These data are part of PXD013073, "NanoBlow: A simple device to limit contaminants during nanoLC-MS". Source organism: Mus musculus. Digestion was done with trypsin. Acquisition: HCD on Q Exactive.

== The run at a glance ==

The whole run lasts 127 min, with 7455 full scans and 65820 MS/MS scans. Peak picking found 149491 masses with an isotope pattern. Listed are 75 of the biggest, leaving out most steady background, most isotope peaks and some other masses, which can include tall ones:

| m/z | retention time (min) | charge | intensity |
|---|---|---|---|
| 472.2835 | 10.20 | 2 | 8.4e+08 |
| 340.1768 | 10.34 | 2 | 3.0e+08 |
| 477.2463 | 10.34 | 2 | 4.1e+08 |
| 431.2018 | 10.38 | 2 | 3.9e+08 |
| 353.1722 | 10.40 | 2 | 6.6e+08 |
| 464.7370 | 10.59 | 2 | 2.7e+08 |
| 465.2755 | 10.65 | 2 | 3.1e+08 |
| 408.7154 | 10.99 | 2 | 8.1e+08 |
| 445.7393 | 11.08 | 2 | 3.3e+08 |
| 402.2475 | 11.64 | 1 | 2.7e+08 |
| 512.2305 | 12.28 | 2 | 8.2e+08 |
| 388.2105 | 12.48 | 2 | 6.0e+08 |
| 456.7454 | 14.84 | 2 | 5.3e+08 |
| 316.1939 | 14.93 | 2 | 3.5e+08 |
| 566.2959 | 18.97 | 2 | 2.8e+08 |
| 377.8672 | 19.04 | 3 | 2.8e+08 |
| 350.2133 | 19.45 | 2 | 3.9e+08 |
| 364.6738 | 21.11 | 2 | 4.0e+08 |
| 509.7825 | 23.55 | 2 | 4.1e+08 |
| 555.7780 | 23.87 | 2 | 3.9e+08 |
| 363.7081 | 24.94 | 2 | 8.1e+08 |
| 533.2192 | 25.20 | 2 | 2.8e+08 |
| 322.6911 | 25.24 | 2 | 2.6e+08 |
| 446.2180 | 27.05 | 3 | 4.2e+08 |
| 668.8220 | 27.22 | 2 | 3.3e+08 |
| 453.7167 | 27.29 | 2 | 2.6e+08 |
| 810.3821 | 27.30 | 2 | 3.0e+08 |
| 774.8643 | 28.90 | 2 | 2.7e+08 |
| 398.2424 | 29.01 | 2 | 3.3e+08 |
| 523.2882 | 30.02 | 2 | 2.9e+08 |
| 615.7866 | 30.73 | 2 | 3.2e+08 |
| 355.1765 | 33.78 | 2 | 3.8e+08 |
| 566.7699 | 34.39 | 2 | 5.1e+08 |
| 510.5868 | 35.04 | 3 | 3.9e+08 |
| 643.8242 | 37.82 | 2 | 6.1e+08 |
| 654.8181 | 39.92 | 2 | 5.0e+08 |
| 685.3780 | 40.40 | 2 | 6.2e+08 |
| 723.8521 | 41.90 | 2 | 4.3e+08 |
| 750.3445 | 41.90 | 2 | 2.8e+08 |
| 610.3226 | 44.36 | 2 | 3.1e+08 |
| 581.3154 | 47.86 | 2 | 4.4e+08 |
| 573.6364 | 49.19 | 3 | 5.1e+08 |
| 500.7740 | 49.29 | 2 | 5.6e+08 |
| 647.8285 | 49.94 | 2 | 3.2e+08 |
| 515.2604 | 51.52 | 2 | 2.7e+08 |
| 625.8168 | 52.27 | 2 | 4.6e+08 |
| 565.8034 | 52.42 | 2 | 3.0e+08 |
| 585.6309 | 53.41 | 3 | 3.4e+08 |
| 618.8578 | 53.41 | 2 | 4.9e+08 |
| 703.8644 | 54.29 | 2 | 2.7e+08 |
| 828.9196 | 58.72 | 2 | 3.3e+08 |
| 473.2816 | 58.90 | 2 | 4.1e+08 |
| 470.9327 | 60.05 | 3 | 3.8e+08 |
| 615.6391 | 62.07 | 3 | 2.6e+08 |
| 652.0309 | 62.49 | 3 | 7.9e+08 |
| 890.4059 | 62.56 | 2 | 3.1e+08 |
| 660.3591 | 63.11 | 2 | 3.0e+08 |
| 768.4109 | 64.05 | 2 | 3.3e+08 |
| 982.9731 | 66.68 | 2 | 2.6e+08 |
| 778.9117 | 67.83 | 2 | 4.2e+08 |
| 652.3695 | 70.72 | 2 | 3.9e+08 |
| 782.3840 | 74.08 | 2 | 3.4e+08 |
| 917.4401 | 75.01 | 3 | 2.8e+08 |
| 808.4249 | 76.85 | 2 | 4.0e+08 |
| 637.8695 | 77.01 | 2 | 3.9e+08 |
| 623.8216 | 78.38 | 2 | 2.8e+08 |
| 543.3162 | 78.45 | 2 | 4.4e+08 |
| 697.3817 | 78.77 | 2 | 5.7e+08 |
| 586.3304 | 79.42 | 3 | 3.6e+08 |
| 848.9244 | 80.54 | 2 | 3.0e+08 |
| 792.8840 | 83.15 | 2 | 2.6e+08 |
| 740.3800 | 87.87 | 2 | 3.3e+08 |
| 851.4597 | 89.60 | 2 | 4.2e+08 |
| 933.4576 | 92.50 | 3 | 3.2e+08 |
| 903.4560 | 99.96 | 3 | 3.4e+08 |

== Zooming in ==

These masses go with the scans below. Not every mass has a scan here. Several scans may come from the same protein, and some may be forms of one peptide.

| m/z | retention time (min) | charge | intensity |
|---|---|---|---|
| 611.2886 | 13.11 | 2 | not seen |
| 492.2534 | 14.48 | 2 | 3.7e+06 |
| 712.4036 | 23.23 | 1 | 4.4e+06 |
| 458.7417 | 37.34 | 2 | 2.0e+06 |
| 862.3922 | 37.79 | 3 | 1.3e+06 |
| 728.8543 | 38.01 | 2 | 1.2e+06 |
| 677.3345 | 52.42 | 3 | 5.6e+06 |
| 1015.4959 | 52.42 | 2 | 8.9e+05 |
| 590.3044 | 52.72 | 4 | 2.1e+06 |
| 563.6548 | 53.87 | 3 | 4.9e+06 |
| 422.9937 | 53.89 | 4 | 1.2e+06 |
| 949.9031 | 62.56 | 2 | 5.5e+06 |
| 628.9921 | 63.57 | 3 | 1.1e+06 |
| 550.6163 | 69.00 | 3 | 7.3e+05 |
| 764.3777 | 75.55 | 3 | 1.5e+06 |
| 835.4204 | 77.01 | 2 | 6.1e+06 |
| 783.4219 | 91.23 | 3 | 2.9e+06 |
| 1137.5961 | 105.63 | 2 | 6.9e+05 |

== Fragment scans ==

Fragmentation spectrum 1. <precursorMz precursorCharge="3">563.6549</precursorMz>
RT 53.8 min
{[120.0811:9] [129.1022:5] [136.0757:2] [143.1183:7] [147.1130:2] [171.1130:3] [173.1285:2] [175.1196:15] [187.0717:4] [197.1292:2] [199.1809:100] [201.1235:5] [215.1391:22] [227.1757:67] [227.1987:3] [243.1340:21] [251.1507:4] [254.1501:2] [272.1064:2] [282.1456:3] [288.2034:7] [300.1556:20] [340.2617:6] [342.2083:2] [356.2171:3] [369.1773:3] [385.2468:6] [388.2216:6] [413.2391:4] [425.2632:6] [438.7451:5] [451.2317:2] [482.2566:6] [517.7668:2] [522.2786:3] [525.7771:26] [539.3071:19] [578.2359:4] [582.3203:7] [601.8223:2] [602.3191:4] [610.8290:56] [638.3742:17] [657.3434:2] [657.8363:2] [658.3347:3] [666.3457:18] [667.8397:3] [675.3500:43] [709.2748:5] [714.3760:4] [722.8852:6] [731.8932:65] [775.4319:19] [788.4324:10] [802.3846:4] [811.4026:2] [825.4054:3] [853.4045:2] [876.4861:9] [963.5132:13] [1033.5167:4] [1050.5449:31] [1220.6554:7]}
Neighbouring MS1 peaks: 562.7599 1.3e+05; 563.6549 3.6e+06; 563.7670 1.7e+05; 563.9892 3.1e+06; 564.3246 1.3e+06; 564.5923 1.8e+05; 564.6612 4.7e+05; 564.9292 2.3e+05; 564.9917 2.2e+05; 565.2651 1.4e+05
First choice: LLLEGISSTHVNHLR (confidence 99%)
From: Endophilin-B2 (Sh3glb2, Q8R3V5)
Peak annotations:
int(GI-28)	143.1183
int(GI)	171.1130
int(IS-28)	173.1285
y1	175.1196
int(EG)	187.0717
a2	199.1809
int(IS)	201.1235
int(LE-28)	215.1391
b2	227.1757
int(LE)	243.1340
int(HL)	251.1507
int(LEG-18)	282.1456
y2	288.2034
int(LEG)	300.1556
b3	340.2617
int(LLE)	356.2171
y6(2+)	388.2216
int(LLEG)	413.2391
y3	425.2632
y7(2+)	438.7451
y8(2+)	482.2566
y4-17	522.2786
y9(2+)	525.7771
y4	539.3071
y10(2+)	582.3203
y11-18(2+)	601.8223
y11-17(2+)	602.3191
y11(2+)	610.8290
y5	638.3742
y12-18(2+)	666.3457
y12(2+)	675.3500
y13-18(2+)	722.8852
y13(2+)	731.8932
y6	775.4319
y14(2+)	788.4324
y7	876.4861
y8	963.5132
y9-17	1033.5167
y9	1050.5449
y11	1220.6554

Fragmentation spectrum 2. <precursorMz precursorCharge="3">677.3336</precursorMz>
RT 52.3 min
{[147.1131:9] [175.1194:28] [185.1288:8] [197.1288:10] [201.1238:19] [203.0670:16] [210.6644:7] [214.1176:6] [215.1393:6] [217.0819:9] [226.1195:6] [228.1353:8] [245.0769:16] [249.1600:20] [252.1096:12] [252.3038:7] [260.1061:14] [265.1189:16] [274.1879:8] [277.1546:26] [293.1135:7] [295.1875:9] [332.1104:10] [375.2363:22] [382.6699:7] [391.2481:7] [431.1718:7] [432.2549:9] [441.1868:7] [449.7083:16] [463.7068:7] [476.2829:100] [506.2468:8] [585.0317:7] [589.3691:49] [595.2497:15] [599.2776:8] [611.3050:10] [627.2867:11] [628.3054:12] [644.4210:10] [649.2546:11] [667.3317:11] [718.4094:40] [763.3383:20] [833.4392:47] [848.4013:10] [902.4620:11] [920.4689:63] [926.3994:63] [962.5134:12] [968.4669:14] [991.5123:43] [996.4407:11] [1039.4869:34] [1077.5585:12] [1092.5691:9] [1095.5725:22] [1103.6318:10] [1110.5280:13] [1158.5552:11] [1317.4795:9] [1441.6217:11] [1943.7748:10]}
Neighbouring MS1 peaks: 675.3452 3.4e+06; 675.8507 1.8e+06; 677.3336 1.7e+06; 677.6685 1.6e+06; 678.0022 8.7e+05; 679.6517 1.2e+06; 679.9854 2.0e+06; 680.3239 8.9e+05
First choice: VNDEHPAYLASDEITTVR (confidence 99%)
From: Dynamin-like GTPase OPA1, mitochondrial (Opa1, P58281)
Peak annotations:
y1	175.1194
int(LA)	185.1288
int(IT-18)	197.1288
int(TV)	201.1238
int(SD)	203.0670
b2	214.1176
int(IT)	215.1393
int(DE-28)	217.0819
int(DE)	245.0769
int(YL-28)	249.1600
y2	274.1879
int(YL)	277.1546
y5(2+)	295.1875
int(SDE)	332.1104
y3	375.2363
b8(2+)	463.7068
y4	476.2829
y5	589.3691
b5	595.2497
b11(2+)	599.2776
y6	718.4094
b7	763.3383
y7	833.4392
y8-18	902.4620
y8	920.4689
b8	926.3994
y9	991.5123
b9	1039.4869
b10	1110.5280
b13	1441.6217

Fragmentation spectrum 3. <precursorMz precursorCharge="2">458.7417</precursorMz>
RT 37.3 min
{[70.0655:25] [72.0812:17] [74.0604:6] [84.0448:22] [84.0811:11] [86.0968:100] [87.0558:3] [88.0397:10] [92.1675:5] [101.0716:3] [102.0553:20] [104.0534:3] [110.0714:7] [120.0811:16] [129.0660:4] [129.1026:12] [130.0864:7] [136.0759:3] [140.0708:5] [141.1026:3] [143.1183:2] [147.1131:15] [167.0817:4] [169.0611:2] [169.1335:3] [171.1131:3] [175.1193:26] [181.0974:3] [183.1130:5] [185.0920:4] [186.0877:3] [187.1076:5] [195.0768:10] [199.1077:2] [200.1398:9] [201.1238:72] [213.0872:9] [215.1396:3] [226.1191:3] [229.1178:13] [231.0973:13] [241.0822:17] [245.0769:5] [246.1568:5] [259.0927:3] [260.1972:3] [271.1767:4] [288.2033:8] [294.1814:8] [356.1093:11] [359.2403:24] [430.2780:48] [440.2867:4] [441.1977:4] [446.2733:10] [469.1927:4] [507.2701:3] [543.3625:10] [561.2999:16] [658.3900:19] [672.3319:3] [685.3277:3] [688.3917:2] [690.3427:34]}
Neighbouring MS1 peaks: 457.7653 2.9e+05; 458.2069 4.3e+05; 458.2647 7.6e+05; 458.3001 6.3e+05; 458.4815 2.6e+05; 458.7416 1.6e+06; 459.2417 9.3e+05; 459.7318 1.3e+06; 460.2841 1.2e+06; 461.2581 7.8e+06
First choice: EEDLAALR (confidence 99%)
From: Dynamin-like GTPase OPA1, mitochondrial (Opa1, P58281)
Peak annotations:
Imm-E-18	84.0448
Imm-L/I	86.0968
Imm-D	88.0397
a1	102.0553
y1	175.1193
int(DL-28)	201.1238
int(DL)	229.1178
a2	231.0973
b2-18	241.0822
int(ED)	245.0769
b2	259.0927
y2-17	271.1767
y2	288.2033
b3-18	356.1093
y3	359.2403
y4	430.2780
b4-18	469.1927
y5	543.3625
y6	658.3900

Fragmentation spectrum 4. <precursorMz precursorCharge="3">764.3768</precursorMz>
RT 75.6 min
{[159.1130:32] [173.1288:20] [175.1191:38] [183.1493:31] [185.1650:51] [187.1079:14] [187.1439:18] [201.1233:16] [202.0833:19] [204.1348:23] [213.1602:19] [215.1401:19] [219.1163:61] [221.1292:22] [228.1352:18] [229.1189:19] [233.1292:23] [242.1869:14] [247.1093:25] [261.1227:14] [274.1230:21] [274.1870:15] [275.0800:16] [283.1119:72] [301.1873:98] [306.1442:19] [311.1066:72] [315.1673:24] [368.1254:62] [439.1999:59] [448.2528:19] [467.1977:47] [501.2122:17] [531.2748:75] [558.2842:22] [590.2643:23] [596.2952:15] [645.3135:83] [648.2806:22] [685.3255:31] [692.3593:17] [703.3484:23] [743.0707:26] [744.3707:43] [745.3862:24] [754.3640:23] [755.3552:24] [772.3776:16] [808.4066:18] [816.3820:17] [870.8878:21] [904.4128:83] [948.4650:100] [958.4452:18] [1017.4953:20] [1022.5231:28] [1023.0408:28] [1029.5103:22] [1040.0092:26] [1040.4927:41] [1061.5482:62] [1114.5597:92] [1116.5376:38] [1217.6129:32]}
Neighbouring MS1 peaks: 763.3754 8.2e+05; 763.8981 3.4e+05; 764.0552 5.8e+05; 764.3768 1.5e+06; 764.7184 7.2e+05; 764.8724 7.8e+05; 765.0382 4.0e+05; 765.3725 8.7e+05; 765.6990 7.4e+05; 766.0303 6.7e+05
First choice: LC[Carbamidomethyl]STQLSLNC[Carbamidomethyl]PLC[Carbamidomethyl]VNPVC[Carbamidomethyl]R (confidence 90%)
From: Ferrochelatase, mitochondrial (Fech, P22315)
Peak annotations:
y1	175.1191
b2	274.1230
int(SLN)	315.1673
y4	531.2748
b5	590.2643
y5	645.3135
b6-18	685.3255
b6	703.3484
y6	744.3707
b7-18	772.3776
y7	904.4128
b9	1017.4953
y9	1114.5597

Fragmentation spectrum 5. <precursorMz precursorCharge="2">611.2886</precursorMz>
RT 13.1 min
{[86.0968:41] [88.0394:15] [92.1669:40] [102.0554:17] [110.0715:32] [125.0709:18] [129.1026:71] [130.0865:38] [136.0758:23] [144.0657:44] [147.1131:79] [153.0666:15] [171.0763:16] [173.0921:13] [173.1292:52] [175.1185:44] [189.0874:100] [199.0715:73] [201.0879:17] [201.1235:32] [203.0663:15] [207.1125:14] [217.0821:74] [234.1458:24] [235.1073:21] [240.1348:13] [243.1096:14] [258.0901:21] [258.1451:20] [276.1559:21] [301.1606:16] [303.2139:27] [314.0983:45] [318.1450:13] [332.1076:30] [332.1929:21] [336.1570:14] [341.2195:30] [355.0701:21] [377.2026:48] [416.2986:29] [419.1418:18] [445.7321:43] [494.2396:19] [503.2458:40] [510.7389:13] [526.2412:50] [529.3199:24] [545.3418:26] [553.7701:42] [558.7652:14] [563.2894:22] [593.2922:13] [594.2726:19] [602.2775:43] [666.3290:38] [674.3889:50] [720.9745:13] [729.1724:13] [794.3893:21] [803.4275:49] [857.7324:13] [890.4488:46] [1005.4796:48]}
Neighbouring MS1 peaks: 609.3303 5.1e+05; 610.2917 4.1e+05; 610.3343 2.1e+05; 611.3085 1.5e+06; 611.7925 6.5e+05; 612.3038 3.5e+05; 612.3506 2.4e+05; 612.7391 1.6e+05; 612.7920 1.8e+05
First choice: SEDSAAAGEKEK (confidence 75%)
From: Bifunctional 3'-5' exonuclease/ATP-dependent helicase WRN (Wrn, O09053), if the peptide is right
Peak annotations:
Imm-D	88.0394
Imm-E	102.0554
y1-18	129.1026
y1-17	130.0865
y1	147.1131
a2	189.0874
b2-18	199.0715
int(DS)	203.0663
b2	217.0821
y2-18	258.1451
y2	276.1559
b3-18	314.0983
b3	332.1076
b4	419.1418
y9(2+)	445.7321
y10-18(2+)	494.2396
y10(2+)	503.2458
y11-18(2+)	558.7652
p-18(2+)	602.2775
y8	803.4275
y9	890.4488
y10	1005.4796

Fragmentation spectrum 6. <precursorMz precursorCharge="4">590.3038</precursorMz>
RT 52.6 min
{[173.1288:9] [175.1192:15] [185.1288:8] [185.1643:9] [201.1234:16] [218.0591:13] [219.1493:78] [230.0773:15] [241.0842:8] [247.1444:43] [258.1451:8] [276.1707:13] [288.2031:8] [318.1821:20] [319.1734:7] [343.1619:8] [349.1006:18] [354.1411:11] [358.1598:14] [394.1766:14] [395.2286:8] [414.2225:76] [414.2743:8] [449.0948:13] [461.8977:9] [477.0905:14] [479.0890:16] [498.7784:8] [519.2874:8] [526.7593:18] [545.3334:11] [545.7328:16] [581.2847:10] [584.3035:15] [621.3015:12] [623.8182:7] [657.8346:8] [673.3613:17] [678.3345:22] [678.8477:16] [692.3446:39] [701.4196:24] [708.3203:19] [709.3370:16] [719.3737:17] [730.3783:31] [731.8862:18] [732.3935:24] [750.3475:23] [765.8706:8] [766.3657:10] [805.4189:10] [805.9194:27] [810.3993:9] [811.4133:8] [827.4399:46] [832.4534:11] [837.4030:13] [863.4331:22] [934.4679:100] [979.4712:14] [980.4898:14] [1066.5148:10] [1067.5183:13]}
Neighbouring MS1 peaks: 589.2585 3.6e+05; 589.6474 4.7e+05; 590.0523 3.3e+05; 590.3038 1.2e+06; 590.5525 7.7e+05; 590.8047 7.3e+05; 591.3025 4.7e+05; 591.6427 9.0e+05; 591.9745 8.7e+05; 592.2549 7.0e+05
First choice: TDHGADIVSRPPHFPGGPSLGSR selected as M+1 (confidence 90%)
Peak annotations:
y1	175.1192
int(SLG)	258.1451
y3	319.1734
b3	354.1411
y9(2+)	414.2225
b13(3+)	461.8977
y5	519.2874
b10(2+)	526.7593
b17(3+)	581.2847
b12(2+)	623.8182
y7	673.3613
b13(2+)	692.3446
y8	730.3783
b14(2+)	765.8706
b14(2+) 13C	766.3657
y9-17	810.3993
y9	827.4399

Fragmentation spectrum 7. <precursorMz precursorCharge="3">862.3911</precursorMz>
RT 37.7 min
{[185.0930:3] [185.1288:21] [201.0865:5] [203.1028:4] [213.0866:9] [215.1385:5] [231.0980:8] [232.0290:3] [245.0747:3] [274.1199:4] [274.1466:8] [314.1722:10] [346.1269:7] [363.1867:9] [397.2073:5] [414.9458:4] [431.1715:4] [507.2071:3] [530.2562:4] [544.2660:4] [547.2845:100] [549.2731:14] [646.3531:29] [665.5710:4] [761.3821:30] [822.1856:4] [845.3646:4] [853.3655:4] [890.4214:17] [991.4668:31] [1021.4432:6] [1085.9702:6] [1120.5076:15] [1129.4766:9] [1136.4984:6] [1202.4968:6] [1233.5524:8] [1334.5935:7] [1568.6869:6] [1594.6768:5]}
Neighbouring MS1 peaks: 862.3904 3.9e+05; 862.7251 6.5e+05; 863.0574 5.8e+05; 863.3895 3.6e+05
First choice: LAETEETDKSETMETEDVPTSSR (confidence 99%)
From: Transferrin receptor protein 1 (Tfrc, Q62351)
Peak annotations:
b2	185.1288
int(AE)	201.0865
int(ET-28)	203.1028
int(ET-18)	213.0866
int(ET)	231.0980
y5(2+)	274.1466
b3	314.1722
int(ETD)	346.1269
b4-18	397.2073
y5-17	530.2562
b5	544.2660
y5	547.2845
y6	646.3531
y7	761.3821
y8	890.4214
y9	991.4668
y18(2+)	1021.4432
y19(2+)	1085.9702
y10	1120.5076
y20(2+)	1136.4984
b11	1233.5524
b12	1334.5935
y14	1568.6869
b14	1594.6768

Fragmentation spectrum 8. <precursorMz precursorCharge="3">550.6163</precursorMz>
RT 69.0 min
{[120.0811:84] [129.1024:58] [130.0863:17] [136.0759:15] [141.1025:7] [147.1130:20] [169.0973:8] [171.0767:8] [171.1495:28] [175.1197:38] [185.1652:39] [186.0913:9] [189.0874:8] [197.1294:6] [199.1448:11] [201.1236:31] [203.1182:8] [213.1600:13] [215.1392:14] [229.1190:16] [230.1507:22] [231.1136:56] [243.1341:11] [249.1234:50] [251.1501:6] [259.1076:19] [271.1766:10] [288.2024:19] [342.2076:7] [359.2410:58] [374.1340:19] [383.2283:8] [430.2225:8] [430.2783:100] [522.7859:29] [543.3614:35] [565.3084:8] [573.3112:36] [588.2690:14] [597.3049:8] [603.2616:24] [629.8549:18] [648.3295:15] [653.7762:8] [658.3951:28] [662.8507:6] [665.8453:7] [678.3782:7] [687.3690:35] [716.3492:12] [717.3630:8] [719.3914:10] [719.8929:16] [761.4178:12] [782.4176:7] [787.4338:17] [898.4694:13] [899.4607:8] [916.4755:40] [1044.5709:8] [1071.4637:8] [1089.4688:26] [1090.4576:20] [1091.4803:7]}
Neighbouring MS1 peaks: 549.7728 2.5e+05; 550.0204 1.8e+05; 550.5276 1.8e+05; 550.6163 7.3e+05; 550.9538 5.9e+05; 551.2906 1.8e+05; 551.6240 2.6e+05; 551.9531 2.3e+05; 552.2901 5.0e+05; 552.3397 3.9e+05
Against scan 3, the neutral mass is about 733.36 Da heavier. The peaks in common include that scan's y1, y2, y3, y4, y5 and y6.
First choice: EFDLTKEEDLAALR (confidence 99%)
From: Dynamin-like GTPase OPA1, mitochondrial (Opa1, P58281)
Peak annotations:
Imm-F	120.0811
y1	175.1197
int(LT-18)	197.1294
int(DL-28)	201.1236
int(LT)	215.1392
int(DL)	229.1190
int(TK)	230.1507
a2	249.1234
b2-18	259.1076
y2-17	271.1766
y2	288.2024
y3	359.2410
b3-18	374.1340
y4	430.2783
y9(2+)	522.7859
y5	543.3614
y10(2+)	573.3112
b5-18	588.2690
y11(2+)	629.8549
y6	658.3951
y12(2+)	687.3690
y7	787.4338
y8-18	898.4694
y8	916.4755
y9	1044.5709
b9-18	1089.4688
b9-17	1090.4576

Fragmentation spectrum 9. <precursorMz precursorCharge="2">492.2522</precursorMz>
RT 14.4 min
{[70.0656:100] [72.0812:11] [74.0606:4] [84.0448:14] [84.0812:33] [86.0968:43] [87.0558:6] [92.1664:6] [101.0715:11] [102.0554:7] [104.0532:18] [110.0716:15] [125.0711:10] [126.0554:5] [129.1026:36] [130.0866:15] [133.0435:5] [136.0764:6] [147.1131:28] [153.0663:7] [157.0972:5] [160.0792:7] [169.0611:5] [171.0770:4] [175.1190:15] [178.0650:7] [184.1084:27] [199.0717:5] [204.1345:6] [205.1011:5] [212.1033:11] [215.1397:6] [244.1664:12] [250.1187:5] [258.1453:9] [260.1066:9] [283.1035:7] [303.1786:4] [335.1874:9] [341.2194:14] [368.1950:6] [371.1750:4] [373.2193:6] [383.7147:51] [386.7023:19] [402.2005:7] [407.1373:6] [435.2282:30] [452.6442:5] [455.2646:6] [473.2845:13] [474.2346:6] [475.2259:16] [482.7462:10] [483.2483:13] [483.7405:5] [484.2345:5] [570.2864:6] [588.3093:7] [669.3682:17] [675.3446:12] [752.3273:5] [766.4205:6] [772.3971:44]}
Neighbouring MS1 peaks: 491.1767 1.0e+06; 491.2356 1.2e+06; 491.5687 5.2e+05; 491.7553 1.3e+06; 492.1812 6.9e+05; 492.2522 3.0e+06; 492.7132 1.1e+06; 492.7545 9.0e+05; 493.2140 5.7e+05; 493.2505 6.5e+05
First choice: NPPSDAVQR (confidence 99%)
From: Peripheral plasma membrane protein CASK (Cask, O70589)
Peak annotations:
Imm-P	70.0656
Imm-V	72.0812
Imm-Q-17	84.0448
a1	87.0558
Imm-Q	101.0715
y1	175.1190
a2	184.1084
b2	212.1033
y2	303.1786
y7(2+)	386.7023
y8(2+)	435.2282
y4	473.2845
p-18(2+)	483.2483
p-17(2+)	483.7405
y5	588.3093
y6	675.3446
y7	772.3971

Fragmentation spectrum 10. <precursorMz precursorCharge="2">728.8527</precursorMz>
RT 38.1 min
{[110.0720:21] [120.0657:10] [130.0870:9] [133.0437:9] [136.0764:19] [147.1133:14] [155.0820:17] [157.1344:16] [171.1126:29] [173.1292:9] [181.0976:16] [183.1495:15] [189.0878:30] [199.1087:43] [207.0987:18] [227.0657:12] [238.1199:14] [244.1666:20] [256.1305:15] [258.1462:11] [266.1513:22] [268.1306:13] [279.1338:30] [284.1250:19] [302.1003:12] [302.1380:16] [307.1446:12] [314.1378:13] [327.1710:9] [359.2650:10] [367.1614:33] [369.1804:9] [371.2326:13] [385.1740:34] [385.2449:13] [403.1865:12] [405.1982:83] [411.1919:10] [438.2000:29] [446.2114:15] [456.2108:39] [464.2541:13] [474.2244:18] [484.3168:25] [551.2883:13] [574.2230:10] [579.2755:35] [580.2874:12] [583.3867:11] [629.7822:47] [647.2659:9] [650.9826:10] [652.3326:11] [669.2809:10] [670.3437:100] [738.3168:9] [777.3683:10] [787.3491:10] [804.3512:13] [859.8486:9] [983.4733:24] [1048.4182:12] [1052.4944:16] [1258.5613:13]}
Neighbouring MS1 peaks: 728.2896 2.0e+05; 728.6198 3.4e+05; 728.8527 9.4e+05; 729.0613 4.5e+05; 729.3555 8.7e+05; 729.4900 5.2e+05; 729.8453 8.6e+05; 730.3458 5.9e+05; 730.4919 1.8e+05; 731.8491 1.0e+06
First choice: ETATAPTDPPAPTST (confidence 99%)
From: ATP-dependent Clp protease proteolytic subunit, mitochondrial (Clpp, O88696)
Peak annotations:
y1	120.0657
y2-18	189.0878
y2	207.0987
int(PPA)	266.1513
b3-18	284.1250
b3	302.1380
int(PTD)	314.1378
b4-18	385.1740
b4	403.1865
y4	405.1982
int(PTDP)	411.1919
b5-18	456.2108
int(PPAPT)	464.2541
b5	474.2244
int(PPAPTS)	551.2883
y7-18	652.3326
y7	670.3437
b8	787.3491
y10	983.4733
b11	1052.4944

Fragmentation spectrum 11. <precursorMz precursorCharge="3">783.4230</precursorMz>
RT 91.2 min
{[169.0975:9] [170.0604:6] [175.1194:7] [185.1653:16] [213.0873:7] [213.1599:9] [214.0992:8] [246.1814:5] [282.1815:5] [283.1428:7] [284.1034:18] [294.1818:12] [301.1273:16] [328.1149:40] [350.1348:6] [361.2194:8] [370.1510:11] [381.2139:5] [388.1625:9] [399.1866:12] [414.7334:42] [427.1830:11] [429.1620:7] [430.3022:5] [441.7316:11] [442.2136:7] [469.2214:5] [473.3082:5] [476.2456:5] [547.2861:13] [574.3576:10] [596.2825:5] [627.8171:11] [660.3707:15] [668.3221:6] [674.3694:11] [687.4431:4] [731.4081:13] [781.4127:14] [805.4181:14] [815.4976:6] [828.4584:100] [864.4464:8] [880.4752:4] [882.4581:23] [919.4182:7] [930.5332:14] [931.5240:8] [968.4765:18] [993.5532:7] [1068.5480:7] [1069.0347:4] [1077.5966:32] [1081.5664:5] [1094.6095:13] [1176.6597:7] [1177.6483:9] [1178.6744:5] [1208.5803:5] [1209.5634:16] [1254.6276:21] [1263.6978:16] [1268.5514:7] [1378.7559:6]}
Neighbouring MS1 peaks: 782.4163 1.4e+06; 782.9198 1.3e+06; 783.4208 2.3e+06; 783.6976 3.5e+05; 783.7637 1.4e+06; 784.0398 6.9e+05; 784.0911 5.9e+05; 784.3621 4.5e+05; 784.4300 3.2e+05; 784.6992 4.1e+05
First choice: VLPPVSTEGLTPDDVPALADSVR (confidence 99%)
From: 1-acyl-sn-glycerol-3-phosphate acyltransferase alpha (Agpat1, O35083)
Peak annotations:
y1	175.1194
a2	185.1653
b2	213.1599
int(PAL)	282.1815
int(PPV)	294.1818
int(PDD)	328.1149
y3	361.2194
int(PPVS)	381.2139
y8(2+)	414.7334
int(PDDV)	427.1830
int(TPDD)	429.1620
y4	476.2456
y5	547.2861
y12(2+)	627.8171
y6	660.3707
y7	731.4081
y8	828.4584
b9	880.4752
b10	993.5532
y21(2+)	1068.5480
b11	1094.6095
y12	1254.6276
Probable second peptide in the scan: WNSVFDQLTQVVK/2 at m/z 782.42, with y2 246.1814, b2 301.1273, b3 388.1625, y4 473.3082, y5 574.3576, y6 687.4431, y7 815.4976, y9 1077.5966, y10 1176.6597, y11 1263.6978

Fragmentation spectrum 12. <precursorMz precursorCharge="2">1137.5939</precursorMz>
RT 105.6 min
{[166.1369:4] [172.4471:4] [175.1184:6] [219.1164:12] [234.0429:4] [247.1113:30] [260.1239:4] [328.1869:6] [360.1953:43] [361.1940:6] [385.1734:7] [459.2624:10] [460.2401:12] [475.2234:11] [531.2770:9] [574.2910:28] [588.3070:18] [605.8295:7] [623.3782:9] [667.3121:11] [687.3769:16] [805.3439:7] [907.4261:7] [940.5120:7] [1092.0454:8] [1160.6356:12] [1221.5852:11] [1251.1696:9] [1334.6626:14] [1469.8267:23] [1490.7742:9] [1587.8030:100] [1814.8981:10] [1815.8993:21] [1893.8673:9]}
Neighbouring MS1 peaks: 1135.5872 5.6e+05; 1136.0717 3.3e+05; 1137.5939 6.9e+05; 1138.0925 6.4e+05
First choice: M[Oxidation]VLVDLPGVINTVTSGMAPDTK (confidence 99%)
From: Dynamin-like GTPase OPA1, mitochondrial (Opa1, P58281)
Peak annotations:
a2	219.1164
b2	247.1113
int(LVD)	328.1869
b3	360.1953
int(APDT)	385.1734
b4	459.2624
y4	460.2401
y5	531.2770
b5	574.2910
b6-64	623.3782
b6	687.3769
y9	907.4261
b9	940.5120
y12	1221.5852
y13	1334.6626
y16	1587.8030
y18	1815.8993

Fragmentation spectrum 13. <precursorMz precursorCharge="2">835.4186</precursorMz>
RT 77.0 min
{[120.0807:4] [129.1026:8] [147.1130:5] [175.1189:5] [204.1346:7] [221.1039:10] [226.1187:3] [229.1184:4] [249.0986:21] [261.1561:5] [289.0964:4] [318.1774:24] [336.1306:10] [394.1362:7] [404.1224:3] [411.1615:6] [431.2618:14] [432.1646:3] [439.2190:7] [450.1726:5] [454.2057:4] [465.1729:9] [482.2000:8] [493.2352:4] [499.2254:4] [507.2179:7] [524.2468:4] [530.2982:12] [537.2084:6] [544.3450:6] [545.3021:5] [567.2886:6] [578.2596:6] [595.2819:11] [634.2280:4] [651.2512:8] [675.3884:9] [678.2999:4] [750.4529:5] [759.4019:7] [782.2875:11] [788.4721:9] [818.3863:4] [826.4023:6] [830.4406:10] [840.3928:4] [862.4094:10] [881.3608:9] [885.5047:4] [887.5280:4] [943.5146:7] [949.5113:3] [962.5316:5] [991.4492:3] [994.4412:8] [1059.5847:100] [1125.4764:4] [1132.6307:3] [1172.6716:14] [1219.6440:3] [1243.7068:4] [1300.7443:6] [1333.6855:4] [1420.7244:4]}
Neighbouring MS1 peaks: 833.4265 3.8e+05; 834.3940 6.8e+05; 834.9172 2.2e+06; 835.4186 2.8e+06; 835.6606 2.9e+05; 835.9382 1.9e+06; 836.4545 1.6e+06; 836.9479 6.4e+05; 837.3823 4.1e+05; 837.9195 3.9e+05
First choice: [Gln->pyro-Glu]-QVIDC[Carbamidomethyl]QLADVNNLGK (confidence 90%)
From: Cytosol aminopeptidase (Lap3, Q9CPY7)
Peak annotations:
y1-18	129.1026
y1	147.1130
y2	204.1346
y4	431.2618
b4	439.2190
y5	545.3021
y7	759.4019
p-18(2+)	826.4023
y8	830.4406
b7	840.3928
y9	943.5146
Probable second peptide in the scan: AANNGALPPDLSYIVR/2 at m/z 835.95, with y1 175.1189, b6 499.2254, y6 750.4529, y8 962.5316, y9 1059.5847, y10 1172.6716, y11 1243.7068

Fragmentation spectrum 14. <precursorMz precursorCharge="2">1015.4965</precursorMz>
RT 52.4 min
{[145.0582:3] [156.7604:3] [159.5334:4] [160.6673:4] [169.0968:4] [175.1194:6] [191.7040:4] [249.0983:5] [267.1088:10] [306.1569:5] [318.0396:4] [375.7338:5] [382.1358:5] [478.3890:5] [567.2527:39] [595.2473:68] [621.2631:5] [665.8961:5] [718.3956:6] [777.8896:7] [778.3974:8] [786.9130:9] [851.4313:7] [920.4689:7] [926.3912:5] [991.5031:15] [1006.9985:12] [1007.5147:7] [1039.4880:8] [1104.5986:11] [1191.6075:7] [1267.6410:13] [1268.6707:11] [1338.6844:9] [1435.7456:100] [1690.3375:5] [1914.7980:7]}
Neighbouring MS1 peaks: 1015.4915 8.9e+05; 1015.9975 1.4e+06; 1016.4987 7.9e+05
Same neutral mass as scan 2, at another charge and at about the same time. Shared peaks include scan 2's b5, b8, b9, y1, y6, y8 and y9.
First choice: VNDEHPAYLASDEITTVR (confidence 99%)
From: Dynamin-like GTPase OPA1, mitochondrial (Opa1, P58281)
Peak annotations:
int(PA)	169.0968
y1	175.1194
int(EH-18)	249.0983
int(EH)	267.1088
int(HPA)	306.1569
int(DEH)	382.1358
a5	567.2527
b5	595.2473
y6	718.3956
y14-18(2+)	777.8896
y14-17(2+)	778.3974
y14(2+)	786.9130
y15(2+)	851.4313
y8	920.4689
b8	926.3912
y9	991.5031
p-17(2+)	1006.9985
b9	1039.4880
y10	1104.5986
y11	1267.6410
y12	1338.6844
y13	1435.7456

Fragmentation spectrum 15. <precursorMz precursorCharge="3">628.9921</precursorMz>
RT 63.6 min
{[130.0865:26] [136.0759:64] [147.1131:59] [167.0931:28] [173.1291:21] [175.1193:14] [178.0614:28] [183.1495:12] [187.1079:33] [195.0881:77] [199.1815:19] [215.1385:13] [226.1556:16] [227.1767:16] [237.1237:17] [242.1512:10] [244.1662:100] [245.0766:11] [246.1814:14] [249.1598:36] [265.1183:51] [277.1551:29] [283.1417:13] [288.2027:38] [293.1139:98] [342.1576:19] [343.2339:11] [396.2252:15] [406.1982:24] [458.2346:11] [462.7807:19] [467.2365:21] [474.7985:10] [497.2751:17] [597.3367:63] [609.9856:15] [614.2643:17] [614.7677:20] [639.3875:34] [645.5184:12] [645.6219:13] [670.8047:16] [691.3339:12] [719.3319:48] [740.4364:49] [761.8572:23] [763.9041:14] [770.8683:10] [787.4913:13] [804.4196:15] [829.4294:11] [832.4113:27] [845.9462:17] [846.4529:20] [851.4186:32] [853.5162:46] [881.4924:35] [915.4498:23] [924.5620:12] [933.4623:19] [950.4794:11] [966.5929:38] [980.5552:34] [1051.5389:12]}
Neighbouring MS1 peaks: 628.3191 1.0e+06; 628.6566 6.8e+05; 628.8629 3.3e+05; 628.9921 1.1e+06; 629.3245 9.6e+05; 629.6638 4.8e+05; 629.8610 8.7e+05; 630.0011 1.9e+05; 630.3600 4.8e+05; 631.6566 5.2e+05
First choice: GHFQNTEFHELISVVK (confidence 99%)
From: Serine hydrolase RBBP9 (Rbbp9, O88851)
Peak annotations:
y1-17	130.0865
y1	147.1131
a2	167.0931
y3(2+)	173.1291
b2	195.0881
y2	246.1814
b3	342.1576
y8(2+)	462.7807
y15(3+)	609.9856
b10(2+)	614.2643
b10(2+) 13C	614.7677
b11(2+)	670.8047
b13-18(2+)	761.8572
y13-17(2+)	763.9041
b13(2+)	770.8683
y7	787.4913
y14(2+)	845.9462
y14(2+) 13C	846.4529
y8	924.5620

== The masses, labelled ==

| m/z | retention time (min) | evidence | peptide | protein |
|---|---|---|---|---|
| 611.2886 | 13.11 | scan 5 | SEDSAAAGEKEK (uncertain) | Wrn, if the peptide is right |
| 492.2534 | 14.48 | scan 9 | NPPSDAVQR | Cask |
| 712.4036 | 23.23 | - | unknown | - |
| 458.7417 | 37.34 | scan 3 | EEDLAALR | Opa1 |
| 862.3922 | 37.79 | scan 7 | LAETEETDKSETMETEDVPTSSR | Tfrc |
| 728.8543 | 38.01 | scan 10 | ETATAPTDPPAPTST | Clpp |
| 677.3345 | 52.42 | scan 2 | VNDEHPAYLASDEITTVR | Opa1 |
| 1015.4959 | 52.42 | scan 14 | VNDEHPAYLASDEITTVR | Opa1 |
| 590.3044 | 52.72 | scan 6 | TDHGADIVSRPPHFPGGPSLGSR selected as M+1 | - |
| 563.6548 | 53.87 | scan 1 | LLLEGISSTHVNHLR | Sh3glb2 |
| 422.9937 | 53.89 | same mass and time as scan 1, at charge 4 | LLLEGISSTHVNHLR | Sh3glb2 |
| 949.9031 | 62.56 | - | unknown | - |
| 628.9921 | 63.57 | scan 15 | GHFQNTEFHELISVVK | Rbbp9 |
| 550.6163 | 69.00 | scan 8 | EFDLTKEEDLAALR | Opa1 |
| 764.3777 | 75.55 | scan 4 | LC[Carbamidomethyl]STQLSLNC[Carbamidomethyl]PLC[Carbamidomethyl]VNPVC[Carbamidomethyl]R | Fech |
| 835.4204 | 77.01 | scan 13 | [Gln->pyro-Glu]-QVIDC[Carbamidomethyl]QLADVNNLGK | Lap3 |
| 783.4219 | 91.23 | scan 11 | VLPPVSTEGLTPDDVPALADSVR | Agpat1 |
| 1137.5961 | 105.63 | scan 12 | M[Oxidation]VLVDLPGVINTVTSGMAPDTK | Opa1 |

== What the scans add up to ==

- Scans 2, 3, 8, 12 and 14: 4 peptides of Dynamin-like GTPase OPA1, mitochondrial (Opa1, P58281). These scans cover residues 347-360, 394-415 and 801-818 of its 960 residues.